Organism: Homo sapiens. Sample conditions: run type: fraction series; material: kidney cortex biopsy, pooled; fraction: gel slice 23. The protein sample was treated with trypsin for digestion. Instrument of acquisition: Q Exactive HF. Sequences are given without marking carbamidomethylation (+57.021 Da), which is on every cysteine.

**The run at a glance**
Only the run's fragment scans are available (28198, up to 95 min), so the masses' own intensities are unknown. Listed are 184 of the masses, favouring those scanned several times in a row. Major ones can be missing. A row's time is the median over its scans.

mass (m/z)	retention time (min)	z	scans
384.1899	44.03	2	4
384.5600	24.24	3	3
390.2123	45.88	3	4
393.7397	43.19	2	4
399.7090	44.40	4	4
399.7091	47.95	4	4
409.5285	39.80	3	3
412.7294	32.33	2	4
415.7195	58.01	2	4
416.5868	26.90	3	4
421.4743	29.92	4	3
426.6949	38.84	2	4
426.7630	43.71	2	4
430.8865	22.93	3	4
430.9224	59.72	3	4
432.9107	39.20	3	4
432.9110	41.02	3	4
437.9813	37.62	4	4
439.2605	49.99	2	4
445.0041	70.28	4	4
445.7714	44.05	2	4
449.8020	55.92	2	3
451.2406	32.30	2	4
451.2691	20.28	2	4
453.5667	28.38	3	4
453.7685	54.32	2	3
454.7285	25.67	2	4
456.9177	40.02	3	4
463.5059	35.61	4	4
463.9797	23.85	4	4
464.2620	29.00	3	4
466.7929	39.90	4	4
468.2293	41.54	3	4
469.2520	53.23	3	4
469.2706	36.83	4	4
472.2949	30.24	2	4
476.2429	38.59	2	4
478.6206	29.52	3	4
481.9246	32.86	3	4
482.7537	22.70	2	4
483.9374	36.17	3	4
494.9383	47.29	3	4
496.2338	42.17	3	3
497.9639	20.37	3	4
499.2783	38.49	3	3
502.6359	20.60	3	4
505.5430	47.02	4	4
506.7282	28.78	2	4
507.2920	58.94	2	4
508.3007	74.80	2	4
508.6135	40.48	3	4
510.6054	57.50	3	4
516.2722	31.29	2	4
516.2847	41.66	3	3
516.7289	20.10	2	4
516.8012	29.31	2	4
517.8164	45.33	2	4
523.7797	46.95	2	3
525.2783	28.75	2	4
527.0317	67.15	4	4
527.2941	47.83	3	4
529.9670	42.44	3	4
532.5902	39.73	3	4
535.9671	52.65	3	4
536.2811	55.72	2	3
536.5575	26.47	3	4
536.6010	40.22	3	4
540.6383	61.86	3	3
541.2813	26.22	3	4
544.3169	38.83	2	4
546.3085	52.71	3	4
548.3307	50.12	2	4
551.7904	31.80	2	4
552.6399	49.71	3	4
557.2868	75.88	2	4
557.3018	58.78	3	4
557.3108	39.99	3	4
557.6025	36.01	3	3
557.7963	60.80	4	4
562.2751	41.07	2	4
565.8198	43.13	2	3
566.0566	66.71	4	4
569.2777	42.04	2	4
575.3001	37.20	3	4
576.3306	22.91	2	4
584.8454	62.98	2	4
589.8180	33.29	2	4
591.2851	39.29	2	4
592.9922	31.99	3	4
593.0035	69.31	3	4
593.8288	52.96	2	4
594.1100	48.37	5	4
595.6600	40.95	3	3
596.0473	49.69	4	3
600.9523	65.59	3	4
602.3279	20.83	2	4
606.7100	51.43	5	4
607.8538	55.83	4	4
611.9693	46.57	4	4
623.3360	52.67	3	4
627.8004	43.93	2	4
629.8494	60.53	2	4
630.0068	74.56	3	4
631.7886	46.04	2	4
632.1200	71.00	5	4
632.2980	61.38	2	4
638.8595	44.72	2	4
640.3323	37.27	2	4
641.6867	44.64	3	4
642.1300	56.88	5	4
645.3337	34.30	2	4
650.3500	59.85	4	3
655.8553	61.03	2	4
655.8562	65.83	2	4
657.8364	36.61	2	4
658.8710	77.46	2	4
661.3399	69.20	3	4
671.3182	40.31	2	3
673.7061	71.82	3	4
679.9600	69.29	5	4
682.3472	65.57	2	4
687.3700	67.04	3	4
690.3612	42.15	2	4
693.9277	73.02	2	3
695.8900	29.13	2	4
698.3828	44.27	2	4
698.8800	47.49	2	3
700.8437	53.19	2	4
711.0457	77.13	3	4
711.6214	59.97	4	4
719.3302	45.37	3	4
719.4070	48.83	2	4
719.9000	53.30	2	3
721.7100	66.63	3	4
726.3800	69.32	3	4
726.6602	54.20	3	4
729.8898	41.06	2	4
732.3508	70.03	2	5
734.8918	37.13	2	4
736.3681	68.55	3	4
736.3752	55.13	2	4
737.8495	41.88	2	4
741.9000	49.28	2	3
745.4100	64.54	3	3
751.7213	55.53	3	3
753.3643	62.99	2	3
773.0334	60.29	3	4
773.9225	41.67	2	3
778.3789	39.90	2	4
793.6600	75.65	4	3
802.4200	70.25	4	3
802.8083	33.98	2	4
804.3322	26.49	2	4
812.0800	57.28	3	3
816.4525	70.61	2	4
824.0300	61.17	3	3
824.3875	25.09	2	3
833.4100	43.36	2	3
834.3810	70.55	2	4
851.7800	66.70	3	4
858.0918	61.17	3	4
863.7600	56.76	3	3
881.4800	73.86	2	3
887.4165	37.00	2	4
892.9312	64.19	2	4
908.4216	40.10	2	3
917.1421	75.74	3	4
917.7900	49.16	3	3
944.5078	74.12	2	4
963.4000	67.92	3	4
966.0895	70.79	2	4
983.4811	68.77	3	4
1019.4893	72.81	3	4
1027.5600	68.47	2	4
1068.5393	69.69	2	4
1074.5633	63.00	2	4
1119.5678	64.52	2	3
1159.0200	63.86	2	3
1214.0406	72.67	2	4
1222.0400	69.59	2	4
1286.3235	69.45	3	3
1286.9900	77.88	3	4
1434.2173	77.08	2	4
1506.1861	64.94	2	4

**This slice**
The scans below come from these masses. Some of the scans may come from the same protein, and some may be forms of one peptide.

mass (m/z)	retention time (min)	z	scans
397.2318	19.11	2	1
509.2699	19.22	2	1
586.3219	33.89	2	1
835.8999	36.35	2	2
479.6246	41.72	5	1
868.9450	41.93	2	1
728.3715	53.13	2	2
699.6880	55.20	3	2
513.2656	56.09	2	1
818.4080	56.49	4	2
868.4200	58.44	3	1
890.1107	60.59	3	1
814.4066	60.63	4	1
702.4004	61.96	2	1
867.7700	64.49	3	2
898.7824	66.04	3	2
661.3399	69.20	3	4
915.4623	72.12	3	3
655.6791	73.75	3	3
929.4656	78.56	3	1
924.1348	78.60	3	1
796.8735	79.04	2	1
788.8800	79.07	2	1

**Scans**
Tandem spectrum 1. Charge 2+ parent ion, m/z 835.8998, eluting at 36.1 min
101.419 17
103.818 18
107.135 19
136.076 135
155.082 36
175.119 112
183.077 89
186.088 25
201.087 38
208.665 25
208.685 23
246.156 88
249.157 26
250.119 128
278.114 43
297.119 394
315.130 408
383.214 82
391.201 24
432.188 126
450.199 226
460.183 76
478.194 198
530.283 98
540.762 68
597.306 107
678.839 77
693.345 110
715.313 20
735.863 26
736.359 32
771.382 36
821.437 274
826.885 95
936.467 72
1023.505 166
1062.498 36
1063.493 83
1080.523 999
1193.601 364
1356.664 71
Top hit: EANYIGSDKYFHAR
P(correct): 99%
Other contenders: none
From: Serum amyloid A-2 protein (SAA2, P0DJI9) (or a close relative)
Fragment ions: imm. Y = 136.076 | y1 = 175.119 | b2-H2O = 183.077 | int AN = 186.088 | b2 = 201.087 | y2 = 246.156 | int NY-CO = 250.119 | int NY = 278.114 | b3-H2O = 297.119 | b3 = 315.130 | y3 = 383.214 | a4 = 450.199 | b4-H2O = 460.183 | b4 = 478.194 | y4 = 530.283 | y9 2+ = 540.762 | y10 2+ = 597.306 | y11 2+ = 678.839 | y5 = 693.345 | y12 2+ = 735.863 | y12 2+ iso1 = 736.359 | y13 2+ = 771.382 | y6 = 821.437 | precursor-H2O 2+ = 826.885 | y7 = 936.467 | y8 = 1023.505 | y9-H2O = 1062.498 | y9-NH3 = 1063.493 | y9 = 1080.523 | y10 = 1193.601 | y11 = 1356.664

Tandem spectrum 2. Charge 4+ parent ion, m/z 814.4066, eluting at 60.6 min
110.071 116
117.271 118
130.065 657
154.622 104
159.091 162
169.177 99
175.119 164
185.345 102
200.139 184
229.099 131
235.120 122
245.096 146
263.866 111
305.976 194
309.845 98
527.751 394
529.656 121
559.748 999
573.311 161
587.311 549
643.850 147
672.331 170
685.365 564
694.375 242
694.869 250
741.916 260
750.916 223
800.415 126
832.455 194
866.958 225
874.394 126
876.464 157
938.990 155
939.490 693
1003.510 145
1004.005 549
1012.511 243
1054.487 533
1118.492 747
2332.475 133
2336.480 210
Top hit: NIGSNRPLSPHITIYSWSLPM[Oxidation]AMSICHR
P(correct): 80%
Other contenders: NIGSNRPLSPHITIYSWSLPMAM[Oxidation]SICHR, probability 10%
The peaks do not settle the modification site.
From: Succinate dehydrogenase cytochrome b560 subunit, mitochondrial (SDHC, Q99643)
Fragment ions, assuming the first: imm. H = 110.071 | imm. W = 159.091 | y1 = 175.119 | a2 = 200.139 | int PH = 235.120 | int PM[Oxidation] = 245.096 | y9-CH4SO 2+ = 527.751 | y9 2+ = 559.748 | b11 2+ = 587.311 | b12 2+ = 643.850 | y5 = 672.331 | b13-H2O 2+ = 685.365 | b13 2+ = 694.375 | b14-H2O 2+ = 741.916 | b14 2+ = 750.916 | b15 2+ = 832.455 | b16-H2O 2+ = 866.958 | y7 = 874.394 | b9 = 939.490 | b18-H2O 2+ = 1003.510 | b18-NH3 2+ = 1004.005 | b18 2+ = 1012.511 | y9-CH4SO = 1054.487 | y9 = 1118.492

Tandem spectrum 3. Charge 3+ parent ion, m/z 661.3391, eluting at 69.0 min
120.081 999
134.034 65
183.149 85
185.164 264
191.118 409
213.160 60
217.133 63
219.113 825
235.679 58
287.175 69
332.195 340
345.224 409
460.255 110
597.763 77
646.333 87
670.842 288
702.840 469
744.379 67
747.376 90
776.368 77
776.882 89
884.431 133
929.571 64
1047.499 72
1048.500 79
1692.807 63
Top hit: FALVFPLM[Oxidation]YHTWN[Deamidated]GIR
P(correct): 98%
Other contenders: none
From: Succinate dehydrogenase cytochrome b560 subunit, mitochondrial (SDHC, Q99643)
Fragment ions: imm. F = 120.081 | int LV-CO = 185.164 | a2 = 191.118 | int LV = 213.160 | b2 = 219.113 | b3 = 332.195 | y3 = 345.224 | y4 = 460.255 | y9 2+ = 597.763 | y5 = 646.333 | y11-CH4SO 2+ = 670.842 | y11 2+ = 702.840 | y6 = 747.376 | y12 2+ = 776.368 | y7 = 884.431 | y8 = 1047.499 | y8 iso1 = 1048.500

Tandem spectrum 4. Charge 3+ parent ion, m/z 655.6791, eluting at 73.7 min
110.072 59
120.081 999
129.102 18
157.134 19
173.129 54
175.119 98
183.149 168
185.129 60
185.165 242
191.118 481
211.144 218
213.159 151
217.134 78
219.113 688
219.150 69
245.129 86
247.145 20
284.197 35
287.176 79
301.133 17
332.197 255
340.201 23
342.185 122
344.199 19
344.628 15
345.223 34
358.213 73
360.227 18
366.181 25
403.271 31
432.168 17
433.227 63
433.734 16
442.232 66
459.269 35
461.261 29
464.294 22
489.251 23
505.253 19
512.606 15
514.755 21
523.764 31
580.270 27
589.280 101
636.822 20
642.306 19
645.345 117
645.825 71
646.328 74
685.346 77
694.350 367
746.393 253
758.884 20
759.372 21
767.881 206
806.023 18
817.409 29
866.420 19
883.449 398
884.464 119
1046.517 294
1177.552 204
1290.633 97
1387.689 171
Against scan 3, this peptide measures about 16.98 Da lighter. The peaks in common include scan 3's b2, b3 and y3. Shifted by that mass, divided by the ion's charge: that scan's y9 2+ to 589.280, y11 2+ to 694.350, y12 2+ to 767.881.
Top hit: FALVFPLMYHTWNGIR
P(correct): 99%
Other contenders: none
From: Succinate dehydrogenase cytochrome b560 subunit, mitochondrial (SDHC, Q99643)
Fragment ions: imm. H = 110.072 | imm. F = 120.081 | int AL-CO = 157.134 | y1 = 175.119 | int PL-CO = 183.149 | int AL = 185.129 | int LV-CO = 185.165 | a2 = 191.118 | int PL = 211.144 | int LV = 213.159 | int FP-CO = 217.134 | b2 = 219.113 | int VF-CO = 219.150 | int FP = 245.129 | int VF = 247.145 | int ALV = 284.197 | b3 = 332.197 | int PLM = 342.185 | int VFP = 344.199 | y3 = 345.223 | int FPL = 358.213 | int LVF = 360.227 | int MYH = 432.168 | y7-H2O 2+ = 433.227 | y7 2+ = 442.232 | y4 = 459.269 | int FPLM = 489.251 | y8-H2O 2+ = 514.755 | y8 2+ = 523.764 | y9-H2O 2+ = 580.270 | y9 2+ = 589.280 | y10-H2O 2+ = 636.822 | int PLMYH = 642.306 | y5 = 645.345 | y10 2+ = 645.825 | y10 2+ iso1 = 646.328 | y11-H2O 2+ = 685.346 | y11 2+ = 694.350 | y6 = 746.393 | y12-H2O 2+ = 758.884 | y12-NH3 2+ = 759.372 | y12 2+ = 767.881 | y13 2+ = 817.409 | y7-NH3 = 866.420 | y7 = 883.449 | y8 = 1046.517 | y9 = 1177.552 | y10 = 1290.633 | y11 = 1387.689

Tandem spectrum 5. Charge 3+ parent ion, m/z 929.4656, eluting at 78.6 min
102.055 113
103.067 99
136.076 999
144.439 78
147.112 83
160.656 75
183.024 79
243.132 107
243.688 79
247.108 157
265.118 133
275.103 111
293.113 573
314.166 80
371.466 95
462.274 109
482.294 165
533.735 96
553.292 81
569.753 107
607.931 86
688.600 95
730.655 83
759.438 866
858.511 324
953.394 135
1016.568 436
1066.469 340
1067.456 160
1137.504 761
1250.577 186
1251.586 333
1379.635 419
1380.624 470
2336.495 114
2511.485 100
Top hit: [Acetyl]-VDIDDHTDLAIEYEVSAVPTVLAMK
P(correct): 25%
Other contenders: something unlisted, probability 75%
From: Thioredoxin, mitochondrial (TXN2, Q99757), if the peptide is right
Fragment ions: imm. E = 102.055 | imm. Y = 136.076 | y1 = 147.112 | int IE = 243.132 | int EY-CO = 265.118 | int EY-H2O = 275.103 | int EY = 293.113 | y4 = 462.274 | int PTVLA = 482.294 | b9 2+ = 533.735 | y7 = 759.438 | y8 = 858.511 | b8 = 953.394 | y10 = 1016.568 | b9 = 1066.469 | b10 = 1137.504 | b11 = 1250.577 | b12 = 1379.635

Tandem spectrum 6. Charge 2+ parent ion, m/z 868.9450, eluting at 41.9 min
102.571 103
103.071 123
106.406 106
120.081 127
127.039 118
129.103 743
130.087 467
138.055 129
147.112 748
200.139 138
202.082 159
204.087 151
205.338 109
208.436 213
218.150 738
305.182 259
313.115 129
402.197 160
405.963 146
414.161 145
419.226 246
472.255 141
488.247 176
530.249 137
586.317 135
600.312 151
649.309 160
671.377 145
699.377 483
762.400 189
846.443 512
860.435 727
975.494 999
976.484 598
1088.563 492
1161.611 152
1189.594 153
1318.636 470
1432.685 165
Top hit: SREVQVFEITENSAK
P(correct): 99%
Other contenders: none
From: Collagen alpha-3(VI) chain (COL6A3, P12111)
Fragment ions: imm. F = 120.081 | y1-H2O = 129.103 | y1-NH3 = 130.087 | y1 = 147.112 | y2-H2O = 200.139 | int NS = 202.082 | y2 = 218.150 | y3 = 305.182 | y4-NH3 = 402.197 | y4 = 419.226 | b4 = 472.255 | b8 2+ = 488.247 | y5-H2O = 530.249 | b10-H2O 2+ = 586.317 | b5 = 600.312 | y6 = 649.309 | b6 = 699.377 | y7 = 762.400 | b7 = 846.443 | precursor-NH3 2+ = 860.435 | b8 = 975.494 | b9 = 1088.563 | b12 = 1432.685

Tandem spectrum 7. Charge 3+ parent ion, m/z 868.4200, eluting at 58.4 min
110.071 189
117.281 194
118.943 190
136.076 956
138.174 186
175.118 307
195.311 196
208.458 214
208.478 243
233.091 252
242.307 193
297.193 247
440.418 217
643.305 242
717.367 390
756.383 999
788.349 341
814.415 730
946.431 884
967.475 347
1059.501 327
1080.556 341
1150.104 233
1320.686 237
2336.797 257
Top hit: EEN[Deamidated]RIIPGGIYDADLNDEWVQR
P(correct): 60%
Other contenders: EEDRIIPGGIYNADLNDEWVQR as its M+1 isotope, probability 25%; something unlisted, probability 15%
More than one peptide fits the precursor and some of the fragments.
From: Cystatin-S (CST4, P01036), if the peptide is right
Fragment ions, assuming the first: imm. Y = 136.076 | y1 = 175.118 | b5 = 643.305 | y5 = 717.367 | b6 = 756.383 | y7 = 946.431 | b9 = 967.475 | y8 = 1059.501 | b10 = 1080.556

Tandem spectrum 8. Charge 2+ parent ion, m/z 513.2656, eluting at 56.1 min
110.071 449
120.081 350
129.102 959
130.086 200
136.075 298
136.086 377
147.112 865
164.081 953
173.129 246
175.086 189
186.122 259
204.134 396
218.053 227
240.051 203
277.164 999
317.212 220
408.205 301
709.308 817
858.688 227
Top hit: [Delta:H(2)C(2)]-HLMWDLGK
P(correct): 90%
Other contenders: none
From: Succinate dehydrogenase cytochrome b560 subunit, mitochondrial (SDHC, Q99643)
Fragment ions: imm. H = 110.071 | y1-H2O = 129.102 | y1-NH3 = 130.086 | a1 = 136.086 | y1 = 147.112 | b1 = 164.081 | y2-H2O = 186.122 | y2 = 204.134 | b2 = 277.164 | b3 = 408.205 | b5 = 709.308

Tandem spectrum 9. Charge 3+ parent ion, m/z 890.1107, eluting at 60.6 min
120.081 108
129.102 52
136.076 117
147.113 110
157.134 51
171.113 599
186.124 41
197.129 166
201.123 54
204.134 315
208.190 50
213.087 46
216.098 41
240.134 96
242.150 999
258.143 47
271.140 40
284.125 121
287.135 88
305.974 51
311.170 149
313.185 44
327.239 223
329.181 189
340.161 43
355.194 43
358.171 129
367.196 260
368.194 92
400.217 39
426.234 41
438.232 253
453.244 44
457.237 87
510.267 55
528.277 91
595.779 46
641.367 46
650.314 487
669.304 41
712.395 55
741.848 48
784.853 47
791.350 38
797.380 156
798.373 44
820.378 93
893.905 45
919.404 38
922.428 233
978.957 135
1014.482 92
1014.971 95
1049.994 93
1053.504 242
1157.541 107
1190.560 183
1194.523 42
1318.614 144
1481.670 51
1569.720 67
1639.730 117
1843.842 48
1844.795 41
Top hit: LGALSGAAALGFASYGAHGAQFPDAYGK
P(correct): 99%
Other contenders: none
From: Transmembrane protein 256 (TMEM256, Q8N2U0)
Fragment ions: imm. F = 120.081 | y1-H2O = 129.102 | imm. Y = 136.076 | y1 = 147.113 | b2 = 171.113 | y2-H2O = 186.124 | int LS = 201.123 | y2 = 204.134 | int PD = 213.087 | int SGA = 216.098 | int LSG-H2O = 240.134 | b3 = 242.150 | int LSG = 258.143 | int GAAA = 271.140 | int PDA = 284.125 | int SGAA = 287.135 | int AALG = 313.185 | int GALS = 329.181 | y3 = 367.196 | y4 = 438.232 | y11 2+ = 595.779 | b8 = 641.367 | y6 = 650.314 | b9 = 712.395 | y15 2+ = 784.853 | y7 = 797.380 | y16 2+ = 820.378 | y17 2+ = 893.905 | y18 2+ = 922.428 | y19 2+ = 978.957 | y20 2+ = 1014.482 | y21 2+ = 1049.994 | y10 = 1053.504 | y24 2+ = 1157.541 | y11 = 1190.560 | y13 = 1318.614 | y14 = 1481.670 | y16 = 1639.730 | y18 = 1843.842

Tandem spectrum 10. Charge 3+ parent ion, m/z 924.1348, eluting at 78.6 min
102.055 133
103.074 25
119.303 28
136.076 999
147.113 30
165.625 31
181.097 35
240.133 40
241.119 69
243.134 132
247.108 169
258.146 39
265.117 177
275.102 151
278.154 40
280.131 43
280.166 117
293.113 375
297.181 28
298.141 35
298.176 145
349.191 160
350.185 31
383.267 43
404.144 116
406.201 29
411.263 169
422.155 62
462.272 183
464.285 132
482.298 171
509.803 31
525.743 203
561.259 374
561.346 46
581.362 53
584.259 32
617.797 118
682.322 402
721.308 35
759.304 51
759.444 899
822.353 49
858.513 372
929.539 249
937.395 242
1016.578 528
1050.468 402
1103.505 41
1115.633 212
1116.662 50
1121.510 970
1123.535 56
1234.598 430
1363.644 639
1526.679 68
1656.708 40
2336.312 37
Top hit: [Delta:H(2)C(2)]-VDIDDHTDLAIEYEVSAVPTVLAMK
P(correct): 70%
Other contenders: something unlisted, probability 30%
From: Thioredoxin, mitochondrial (TXN2, Q99757), if the peptide is right
Fragment ions: imm. E = 102.055 | imm. Y = 136.076 | y1 = 147.113 | int VSA-H2O = 240.133 | b2 = 241.119 | int IE = 243.134 | int VSA = 258.146 | int EY-CO = 265.117 | int EY-H2O = 275.102 | y2 = 278.154 | int VPT-H2O = 280.166 | int EY = 293.113 | int VPT = 298.176 | y3 = 349.191 | int EYE-H2O = 404.144 | int PTVL = 411.263 | int EYE = 422.155 | y4 = 462.272 | int PTVLA = 482.298 | b9 2+ = 525.743 | b10 2+ = 561.259 | y5 = 561.346 | b5 = 584.259 | b11 2+ = 617.797 | b12 2+ = 682.322 | b6 = 721.308 | y7 = 759.444 | b7 = 822.353 | y8 = 858.513 | y9 = 929.539 | b8 = 937.395 | y10 = 1016.578 | b9 = 1050.468 | b10-H2O = 1103.505 | y11 = 1115.633 | b10 = 1121.510 | b11 = 1234.598 | b12 = 1363.644 | b13 = 1526.679

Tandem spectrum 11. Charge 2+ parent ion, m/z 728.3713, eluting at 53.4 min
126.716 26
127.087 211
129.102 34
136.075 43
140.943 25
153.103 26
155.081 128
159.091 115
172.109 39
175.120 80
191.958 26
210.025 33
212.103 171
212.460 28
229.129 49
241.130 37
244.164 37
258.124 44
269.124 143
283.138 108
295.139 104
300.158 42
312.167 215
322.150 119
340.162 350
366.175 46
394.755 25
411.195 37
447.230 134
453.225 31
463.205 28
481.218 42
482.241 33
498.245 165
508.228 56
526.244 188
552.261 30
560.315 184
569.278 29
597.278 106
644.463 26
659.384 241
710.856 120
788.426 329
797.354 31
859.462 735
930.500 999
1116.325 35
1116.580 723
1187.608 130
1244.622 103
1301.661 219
Top hit: GPGGAWAAEVISNAR
P(correct): 99%
Other contenders: none
From: Serum amyloid A-2 protein (SAA2, P0DJI9)
Fragment ions: a2 = 127.087 | b2 = 155.081 | imm. W = 159.091 | y1 = 175.120 | b3 = 212.103 | y2-NH3 = 229.129 | a4 = 241.130 | int AW = 258.124 | b4 = 269.124 | int PGGA = 283.138 | int AEV = 300.158 | a5 = 312.167 | b5-H2O = 322.150 | b5 = 340.162 | y4 = 447.230 | a6 = 498.245 | b6-H2O = 508.228 | b6 = 526.244 | y5 = 560.315 | b7 = 597.278 | y6 = 659.384 | y7 = 788.426 | b9 = 797.354 | y8 = 859.462 | y9 = 930.500 | y10 = 1116.580 | y11 = 1187.608 | y13 = 1301.661

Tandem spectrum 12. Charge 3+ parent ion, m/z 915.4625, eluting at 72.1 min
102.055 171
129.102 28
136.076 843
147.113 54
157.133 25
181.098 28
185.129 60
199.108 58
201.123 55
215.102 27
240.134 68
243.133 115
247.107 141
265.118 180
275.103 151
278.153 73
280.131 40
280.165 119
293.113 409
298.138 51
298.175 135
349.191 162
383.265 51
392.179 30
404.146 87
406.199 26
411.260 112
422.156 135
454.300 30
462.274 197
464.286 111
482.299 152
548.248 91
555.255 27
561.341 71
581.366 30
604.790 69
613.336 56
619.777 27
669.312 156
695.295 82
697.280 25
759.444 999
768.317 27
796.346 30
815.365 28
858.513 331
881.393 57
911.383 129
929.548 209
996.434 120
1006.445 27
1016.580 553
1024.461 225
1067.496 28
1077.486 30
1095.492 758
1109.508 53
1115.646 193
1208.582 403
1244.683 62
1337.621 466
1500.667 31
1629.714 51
Top hit: VDIDDHTDLAIEYEVSAVPTVLAMK
P(correct): 99%
Other contenders: none
From: Thioredoxin, mitochondrial (TXN2, Q99757)
Fragment ions: imm. E = 102.055 | y1-H2O = 129.102 | imm. Y = 136.076 | y1 = 147.113 | int LA-CO = 157.133 | int PT-H2O = 181.098 | int LA = 185.129 | int PT = 199.108 | int TV = 201.123 | b2 = 215.102 | int IE = 243.133 | int EY-CO = 265.118 | int EY-H2O = 275.103 | y2 = 278.153 | int VPT-H2O = 280.165 | int EY = 293.113 | int VPT = 298.175 | y3 = 349.191 | int YEV = 392.179 | int EYE-H2O = 404.146 | int IEY = 406.199 | int PTVL = 411.260 | int EYE = 422.156 | y4 = 462.274 | int PTVLA = 482.299 | b10 2+ = 548.248 | y5 = 561.341 | b11 2+ = 604.790 | int PTVLAM = 613.336 | b12 2+ = 669.312 | b6 = 695.295 | y7 = 759.444 | b7 = 796.346 | b14 2+ = 815.365 | y8 = 858.513 | b8 = 911.383 | y9 = 929.548 | b9-H2O = 1006.445 | y10 = 1016.580 | b9 = 1024.461 | a10 = 1067.496 | b10-H2O = 1077.486 | b10 = 1095.492 | y11 = 1115.646 | b11 = 1208.582 | y12 = 1244.683 | b12 = 1337.621 | b13 = 1500.667 | b14 = 1629.714

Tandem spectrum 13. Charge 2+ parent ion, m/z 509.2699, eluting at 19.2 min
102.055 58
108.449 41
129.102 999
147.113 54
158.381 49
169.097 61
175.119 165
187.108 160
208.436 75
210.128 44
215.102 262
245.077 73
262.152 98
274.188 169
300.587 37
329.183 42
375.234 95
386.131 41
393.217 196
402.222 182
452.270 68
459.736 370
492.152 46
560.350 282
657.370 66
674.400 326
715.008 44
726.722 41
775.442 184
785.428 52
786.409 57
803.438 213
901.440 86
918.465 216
Top hit: VDENGKISR
P(correct): 99%
Other contenders: none
From: Ubiquitin-ribosomal protein eS31 fusion protein (RPS27A, P62979)
Fragment ions: imm. E = 102.055 | y1 = 175.119 | a2 = 187.108 | b2 = 215.102 | int DE = 245.077 | y2 = 262.152 | y3 = 375.234 | y7-H2O 2+ = 393.217 | y7 2+ = 402.222 | y8 2+ = 459.736 | y5 = 560.350 | y6-NH3 = 657.370 | y6 = 674.400 | y7-H2O = 785.428 | y7-NH3 = 786.409 | y7 = 803.438 | y8-NH3 = 901.440 | y8 = 918.465

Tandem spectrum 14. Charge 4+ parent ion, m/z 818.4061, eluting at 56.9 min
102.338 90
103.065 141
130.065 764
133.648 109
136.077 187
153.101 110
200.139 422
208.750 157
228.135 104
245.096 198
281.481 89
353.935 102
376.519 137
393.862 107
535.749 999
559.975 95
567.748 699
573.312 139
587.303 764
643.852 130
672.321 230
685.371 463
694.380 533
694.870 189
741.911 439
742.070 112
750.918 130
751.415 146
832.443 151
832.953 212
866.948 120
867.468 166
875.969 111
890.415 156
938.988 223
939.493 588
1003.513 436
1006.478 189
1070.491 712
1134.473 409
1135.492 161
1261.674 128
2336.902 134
Top hit: NIGSNRPLSPHITIYSWSLPM[Oxidation]AM[Oxidation]SICHR
P(correct): 90%
Other contenders: none
From: Succinate dehydrogenase cytochrome b560 subunit, mitochondrial (SDHC, Q99643)
Fragment ions: imm. Y = 136.077 | a2 = 200.139 | b2 = 228.135 | int PM[Oxidation] = 245.096 | y9-CH4SO 2+ = 535.749 | y9 2+ = 567.748 | b11 2+ = 587.303 | b12 2+ = 643.852 | y5 = 672.321 | b13-H2O 2+ = 685.371 | b13 2+ = 694.380 | b14-H2O 2+ = 741.911 | b14 2+ = 750.918 | b14 2+ iso1 = 751.415 | b15 2+ = 832.443 | b16-H2O 2+ = 866.948 | b16-NH3 2+ = 867.468 | b16 2+ = 875.969 | b9 = 939.493 | b18-H2O 2+ = 1003.513 | y9-CH4SO = 1070.491 | y9 = 1134.473

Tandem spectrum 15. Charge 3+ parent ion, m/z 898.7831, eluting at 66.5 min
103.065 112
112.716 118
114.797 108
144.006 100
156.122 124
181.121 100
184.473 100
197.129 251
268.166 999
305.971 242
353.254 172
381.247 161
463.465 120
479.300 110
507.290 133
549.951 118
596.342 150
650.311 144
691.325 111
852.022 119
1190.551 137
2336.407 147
Top hit: [Delta:H(2)C(2)]-LGALSGAAALGFASYGAHGAQFPDAYGK
P(correct): 40%
Other contenders: something unlisted, probability 60%
From: Transmembrane protein 256 (TMEM256, Q8N2U0), if the peptide is right
Fragment ions: b2 = 197.129 | b3 = 268.166 | a4 = 353.254 | b4 = 381.247 | b6-H2O = 507.290 | b7 = 596.342 | y6 = 650.311 | y11 = 1190.551

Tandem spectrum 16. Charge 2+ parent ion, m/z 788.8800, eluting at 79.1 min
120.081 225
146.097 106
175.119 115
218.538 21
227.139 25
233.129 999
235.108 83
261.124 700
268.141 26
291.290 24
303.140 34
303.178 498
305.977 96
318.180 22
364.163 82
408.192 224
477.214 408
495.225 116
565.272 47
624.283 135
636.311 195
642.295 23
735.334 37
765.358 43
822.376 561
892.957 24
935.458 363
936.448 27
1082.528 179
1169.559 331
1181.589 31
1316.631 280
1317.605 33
Top hit: [Delta:H(2)C(2)]-SFFSFLGEAFDGAR
P(correct): 80%
Other contenders: something unlisted, probability 20%
From: Serum amyloid A-2 protein (SAA2, P0DJI9) (or a close relative), if the peptide is right
Fragment ions: imm. F = 120.081 | y1 = 175.119 | a2 = 233.129 | int FS = 235.108 | b2 = 261.124 | y3 = 303.178 | int FLG = 318.180 | b3 = 408.192 | b4-H2O = 477.214 | b4 = 495.225 | y5 = 565.272 | b5-H2O = 624.283 | y6 = 636.311 | b5 = 642.295 | y7 = 765.358 | y8 = 822.376 | y9 = 935.458 | y10 = 1082.528 | y11 = 1169.559 | y12 = 1316.631

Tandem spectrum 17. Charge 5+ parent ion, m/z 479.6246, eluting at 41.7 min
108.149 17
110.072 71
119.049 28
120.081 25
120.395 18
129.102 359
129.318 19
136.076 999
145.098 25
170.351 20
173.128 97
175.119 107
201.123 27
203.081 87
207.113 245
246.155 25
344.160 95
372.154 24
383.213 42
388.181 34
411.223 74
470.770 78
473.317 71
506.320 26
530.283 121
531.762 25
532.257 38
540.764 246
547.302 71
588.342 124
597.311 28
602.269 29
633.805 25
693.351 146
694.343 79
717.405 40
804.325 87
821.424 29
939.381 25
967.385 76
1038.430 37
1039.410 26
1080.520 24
Compared with scan 1, this peptide measures about 723.30 Da heavier. The peaks in common include that scan's y1, y2, y3, y4, y5, y9, y9 2+ and y10 2+. Moved by the same mass: scan 1's b3 to 1038.430 (b9 here).
Top hit: AYSDMREANYIGSDKYFHAR
P(correct): 90%
Other contenders: none
From: Serum amyloid A-2 protein (SAA2, P0DJI9) (or a close relative)
Fragment ions: imm. H = 110.072 | imm. F = 120.081 | imm. Y = 136.076 | y1 = 175.119 | a2 = 207.113 | y2 = 246.155 | y3 = 383.213 | int GSDK = 388.181 | y6 2+ = 411.223 | y4 = 530.283 | y9-H2O 2+ = 531.762 | y9-NH3 2+ = 532.257 | y9 2+ = 540.764 | y10 2+ = 597.311 | y5 = 693.351 | b9 = 1038.430 | y9 = 1080.520

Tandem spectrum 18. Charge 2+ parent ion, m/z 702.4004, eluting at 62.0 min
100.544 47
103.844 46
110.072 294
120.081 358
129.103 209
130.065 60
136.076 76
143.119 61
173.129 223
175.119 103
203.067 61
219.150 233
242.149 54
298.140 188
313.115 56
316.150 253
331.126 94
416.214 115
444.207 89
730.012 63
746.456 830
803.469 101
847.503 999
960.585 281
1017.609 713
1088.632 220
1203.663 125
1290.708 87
Top hit: LSDAGITPLFLTR
P(correct): 99%
Other contenders: none
From: Collagen alpha-3(VI) chain (COL6A3, P12111)
Fragment ions: imm. F = 120.081 | a2 = 173.129 | y1 = 175.119 | int SD = 203.067 | int AGI = 242.149 | b3-H2O = 298.140 | b3 = 316.150 | int SDAG = 331.126 | a5 = 416.214 | b5 = 444.207 | y6 = 746.456 | y7 = 847.503 | y8 = 960.585 | y9 = 1017.609 | y11 = 1203.663 | y12 = 1290.708

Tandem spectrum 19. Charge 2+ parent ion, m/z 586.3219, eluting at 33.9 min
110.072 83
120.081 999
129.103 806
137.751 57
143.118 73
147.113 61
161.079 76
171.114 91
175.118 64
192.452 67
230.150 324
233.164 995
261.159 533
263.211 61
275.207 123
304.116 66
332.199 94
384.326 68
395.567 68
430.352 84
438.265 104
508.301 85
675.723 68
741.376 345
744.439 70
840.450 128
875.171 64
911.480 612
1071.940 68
Top hit: FLAVSTDYKK
P(correct): 99%
Other contenders: none
From: NADH dehydrogenase [ubiquinone] 1 alpha subcomplex subunit 4-like 2 (NDUFA4L2, Q9NRX3)
Fragment ions: imm. F = 120.081 | y1-H2O = 129.103 | int AV-CO = 143.118 | y1 = 147.113 | int AV = 171.114 | a2 = 233.164 | b2 = 261.159 | y2 = 275.207 | int STD = 304.116 | b3 = 332.199 | y3 = 438.265 | y6 = 741.376 | y7 = 840.450 | y8 = 911.480

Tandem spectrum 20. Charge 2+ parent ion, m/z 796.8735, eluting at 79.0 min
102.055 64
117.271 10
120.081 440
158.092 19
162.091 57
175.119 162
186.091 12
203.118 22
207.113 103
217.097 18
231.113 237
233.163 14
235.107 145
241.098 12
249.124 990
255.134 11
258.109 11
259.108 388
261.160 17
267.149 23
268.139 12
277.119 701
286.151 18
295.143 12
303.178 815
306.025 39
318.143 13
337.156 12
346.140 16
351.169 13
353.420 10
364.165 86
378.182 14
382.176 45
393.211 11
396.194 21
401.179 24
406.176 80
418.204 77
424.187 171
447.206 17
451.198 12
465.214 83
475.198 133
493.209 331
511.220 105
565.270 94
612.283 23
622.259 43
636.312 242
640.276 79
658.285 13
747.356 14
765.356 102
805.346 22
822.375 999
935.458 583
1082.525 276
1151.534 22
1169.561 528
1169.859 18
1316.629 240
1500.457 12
Top hit: [Acetyl]-SFFSFLGEAFDGAR
P(correct): 90%
Other contenders: none
From: Serum amyloid A-2 protein (SAA2, P0DJI9) (or a close relative)
Fragment ions: a1 = 102.055 | imm. F = 120.081 | y1-NH3 = 158.092 | y1 = 175.119 | int FS-CO = 207.113 | int FS-H2O = 217.097 | int FL-CO = 233.163 | int FS = 235.107 | a2 = 249.124 | int GEA = 258.109 | b2-H2O = 259.108 | int FL = 261.160 | int FF-CO = 267.149 | b2 = 277.119 | y3-NH3 = 286.151 | int FF = 295.143 | y3 = 303.178 | int FFS-H2O = 364.165 | int FFS = 382.176 | a3 = 396.194 | y4-NH3 = 401.179 | b3-H2O = 406.176 | y4 = 418.204 | b3 = 424.187 | b4-H2O = 493.209 | b4 = 511.220 | y5 = 565.270 | y6 = 636.312 | b5-H2O = 640.276 | b5 = 658.285 | y7 = 765.356 | y8-NH3 = 805.346 | y8 = 822.375 | y9 = 935.458 | y10 = 1082.525 | y11 = 1169.561 | y12 = 1316.629

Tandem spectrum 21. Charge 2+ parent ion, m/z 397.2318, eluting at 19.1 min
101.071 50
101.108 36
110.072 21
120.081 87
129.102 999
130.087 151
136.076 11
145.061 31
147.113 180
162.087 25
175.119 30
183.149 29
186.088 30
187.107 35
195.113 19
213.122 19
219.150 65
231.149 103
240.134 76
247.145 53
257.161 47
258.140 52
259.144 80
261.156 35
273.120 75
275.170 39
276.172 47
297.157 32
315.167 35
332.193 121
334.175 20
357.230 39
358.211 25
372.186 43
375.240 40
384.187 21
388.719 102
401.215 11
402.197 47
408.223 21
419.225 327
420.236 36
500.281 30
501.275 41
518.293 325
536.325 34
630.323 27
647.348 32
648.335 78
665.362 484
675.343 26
Top hit: KFVSGQK
P(correct): 99%
Other contenders: none
From: Cytochrome b-c1 complex subunit 2, mitochondrial (UQCRC2, P22695)
Fragment ions: imm. Q = 101.071 | a1 = 101.108 | imm. F = 120.081 | y1-H2O = 129.102 | y1-NH3 = 130.087 | int SG = 145.061 | y1 = 147.113 | int GQ = 186.088 | int VS = 187.107 | int FV-CO = 219.150 | int FV = 247.145 | y2-H2O = 257.161 | b2-NH3 = 259.144 | int SGQ = 273.120 | y2 = 275.170 | b2 = 276.172 | y3-NH3 = 315.167 | y3 = 332.193 | int FVS = 334.175 | b3-H2O = 357.230 | b3-NH3 = 358.211 | int VSGQ = 372.186 | b3 = 375.240 | precursor-NH3 2+ = 388.719 | y4-H2O = 401.215 | y4-NH3 = 402.197 | y4 = 419.225 | y5-H2O = 500.281 | y5 = 518.293 | b6-NH3 = 630.323 | b6 = 647.348 | y6-NH3 = 648.335 | y6 = 665.362

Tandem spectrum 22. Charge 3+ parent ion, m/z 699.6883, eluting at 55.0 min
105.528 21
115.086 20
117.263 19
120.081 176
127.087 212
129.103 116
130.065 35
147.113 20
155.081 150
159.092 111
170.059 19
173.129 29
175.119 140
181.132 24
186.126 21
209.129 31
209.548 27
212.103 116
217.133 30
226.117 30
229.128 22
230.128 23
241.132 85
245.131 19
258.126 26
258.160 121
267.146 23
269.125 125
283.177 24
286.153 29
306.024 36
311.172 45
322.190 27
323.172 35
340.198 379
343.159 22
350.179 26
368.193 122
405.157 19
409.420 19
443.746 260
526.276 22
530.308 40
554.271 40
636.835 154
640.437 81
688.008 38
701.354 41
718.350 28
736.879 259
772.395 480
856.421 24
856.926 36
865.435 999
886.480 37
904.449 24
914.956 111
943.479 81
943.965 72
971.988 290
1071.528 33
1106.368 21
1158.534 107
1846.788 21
Compared with scan 11, the neutral mass is about 641.32 Da heavier. Recurring here: scan 11's b2, b3, b4 and y1.
Top hit: GPGGAWAAEVISN[Deamidated]ARENIQR
P(correct): 90%
Other contenders: none
From: Serum amyloid A-2 protein (SAA2, P0DJI9)
Fragment ions: a2 = 127.087 | b2 = 155.081 | imm. W = 159.092 | y1 = 175.119 | b3 = 212.103 | a4 = 241.132 | b4 = 269.125 | y2-NH3 = 286.153 | y7 2+ = 443.746 | y4 = 530.308 | y7 = 886.480 | y17 2+ = 943.479 | y18 2+ = 971.988

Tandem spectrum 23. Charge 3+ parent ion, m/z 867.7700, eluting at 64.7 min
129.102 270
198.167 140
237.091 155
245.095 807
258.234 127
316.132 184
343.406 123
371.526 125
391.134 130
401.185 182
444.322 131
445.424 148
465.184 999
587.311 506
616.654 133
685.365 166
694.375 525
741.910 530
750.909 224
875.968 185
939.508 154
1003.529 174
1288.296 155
Against scan 14, this peptide measures about 669.31 Da lighter. Shared peaks include scan 14's b9, b11 2+, b13 2+ and b16 2+.
Top hit: NIGSNRPLSPHITIYSWSLPMAM[Oxidation]
P(correct): 80%
Other contenders: NIGSNRPLSPHITIYSWSLPM[Oxidation]AM, probability 5%
The peaks do not settle the modification site.
From: Succinate dehydrogenase cytochrome b560 subunit, mitochondrial (SDHC, Q99643)
Fragment ions, assuming the first: y2 = 237.091 | y4-CH4SO = 401.185 | y4 = 465.184 | b11 2+ = 587.311 | b13-H2O 2+ = 685.365 | b13 2+ = 694.375 | b14-H2O 2+ = 741.910 | b16 2+ = 875.968 | b9 = 939.508

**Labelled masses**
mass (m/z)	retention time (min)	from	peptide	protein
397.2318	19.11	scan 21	KFVSGQK	UQCRC2
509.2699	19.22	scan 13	VDENGKISR	RPS27A
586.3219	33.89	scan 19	FLAVSTDYKK	NDUFA4L2
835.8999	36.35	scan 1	EANYIGSDKYFHAR	SAA2 (or a close relative)
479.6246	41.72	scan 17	AYSDMREANYIGSDKYFHAR	SAA2 (or a close relative)
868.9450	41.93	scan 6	SREVQVFEITENSAK	COL6A3
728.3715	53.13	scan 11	GPGGAWAAEVISNAR	SAA2
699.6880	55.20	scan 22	GPGGAWAAEVISN[Deamidated]ARENIQR	SAA2
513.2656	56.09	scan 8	[Delta:H(2)C(2)]-HLMWDLGK	SDHC
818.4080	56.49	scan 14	NIGSNRPLSPHITIYSWSLPM[Oxidation]AM[Oxidation]SICHR	SDHC
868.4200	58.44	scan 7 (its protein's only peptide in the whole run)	EEN[Deamidated]RIIPGGIYDADLNDEWVQR (uncertain)	CST4, if the peptide is right (rests on one peptide)
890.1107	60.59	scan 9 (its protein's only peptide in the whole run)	LGALSGAAALGFASYGAHGAQFPDAYGK	TMEM256 (rests on one peptide)
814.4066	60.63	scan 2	NIGSNRPLSPHITIYSWSLPM[Oxidation]AMSICHR (site uncertain)	SDHC
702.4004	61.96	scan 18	LSDAGITPLFLTR	COL6A3
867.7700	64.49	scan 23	NIGSNRPLSPHITIYSWSLPMAM[Oxidation] (site uncertain)	SDHC
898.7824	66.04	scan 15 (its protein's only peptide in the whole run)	[Delta:H(2)C(2)]-LGALSGAAALGFASYGAHGAQFPDAYGK (only a guess)	TMEM256, if the peptide is right (rests on one peptide)
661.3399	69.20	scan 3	FALVFPLM[Oxidation]YHTWN[Deamidated]GIR	SDHC
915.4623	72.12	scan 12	VDIDDHTDLAIEYEVSAVPTVLAMK	TXN2
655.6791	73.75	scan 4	FALVFPLMYHTWNGIR	SDHC
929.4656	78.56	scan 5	[Acetyl]-VDIDDHTDLAIEYEVSAVPTVLAMK (only a guess)	TXN2, if the peptide is right
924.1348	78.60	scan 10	[Delta:H(2)C(2)]-VDIDDHTDLAIEYEVSAVPTVLAMK (uncertain)	TXN2, if the peptide is right
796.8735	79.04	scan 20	[Acetyl]-SFFSFLGEAFDGAR	SAA2 (or a close relative)
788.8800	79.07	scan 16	[Delta:H(2)C(2)]-SFFSFLGEAFDGAR (uncertain)	SAA2 (or a close relative), if the peptide is right

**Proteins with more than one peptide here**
- Scans 1, 11, 17, 20 and 22: 5 peptides of Serum amyloid A-2 protein (SAA2, P0DJI9). These scans cover residues 20-33, 38-57 and 66-85 of its 122 residues. 3 of the peptides could also come from a close relative. Scan 16 may belong here too.
- Scans 2, 3, 4, 8, 14 and 23: 4 peptides of Succinate dehydrogenase cytochrome b560 subunit, mitochondrial (SDHC, Q99643). These scans cover residues 45-72 and 118-141 of its 169 residues.
- Scans 6 and 18: 2 peptides of Collagen alpha-3(VI) chain (COL6A3, P12111). These scans cover residues 2533-2545 and 2992-3006 of its 3177 residues.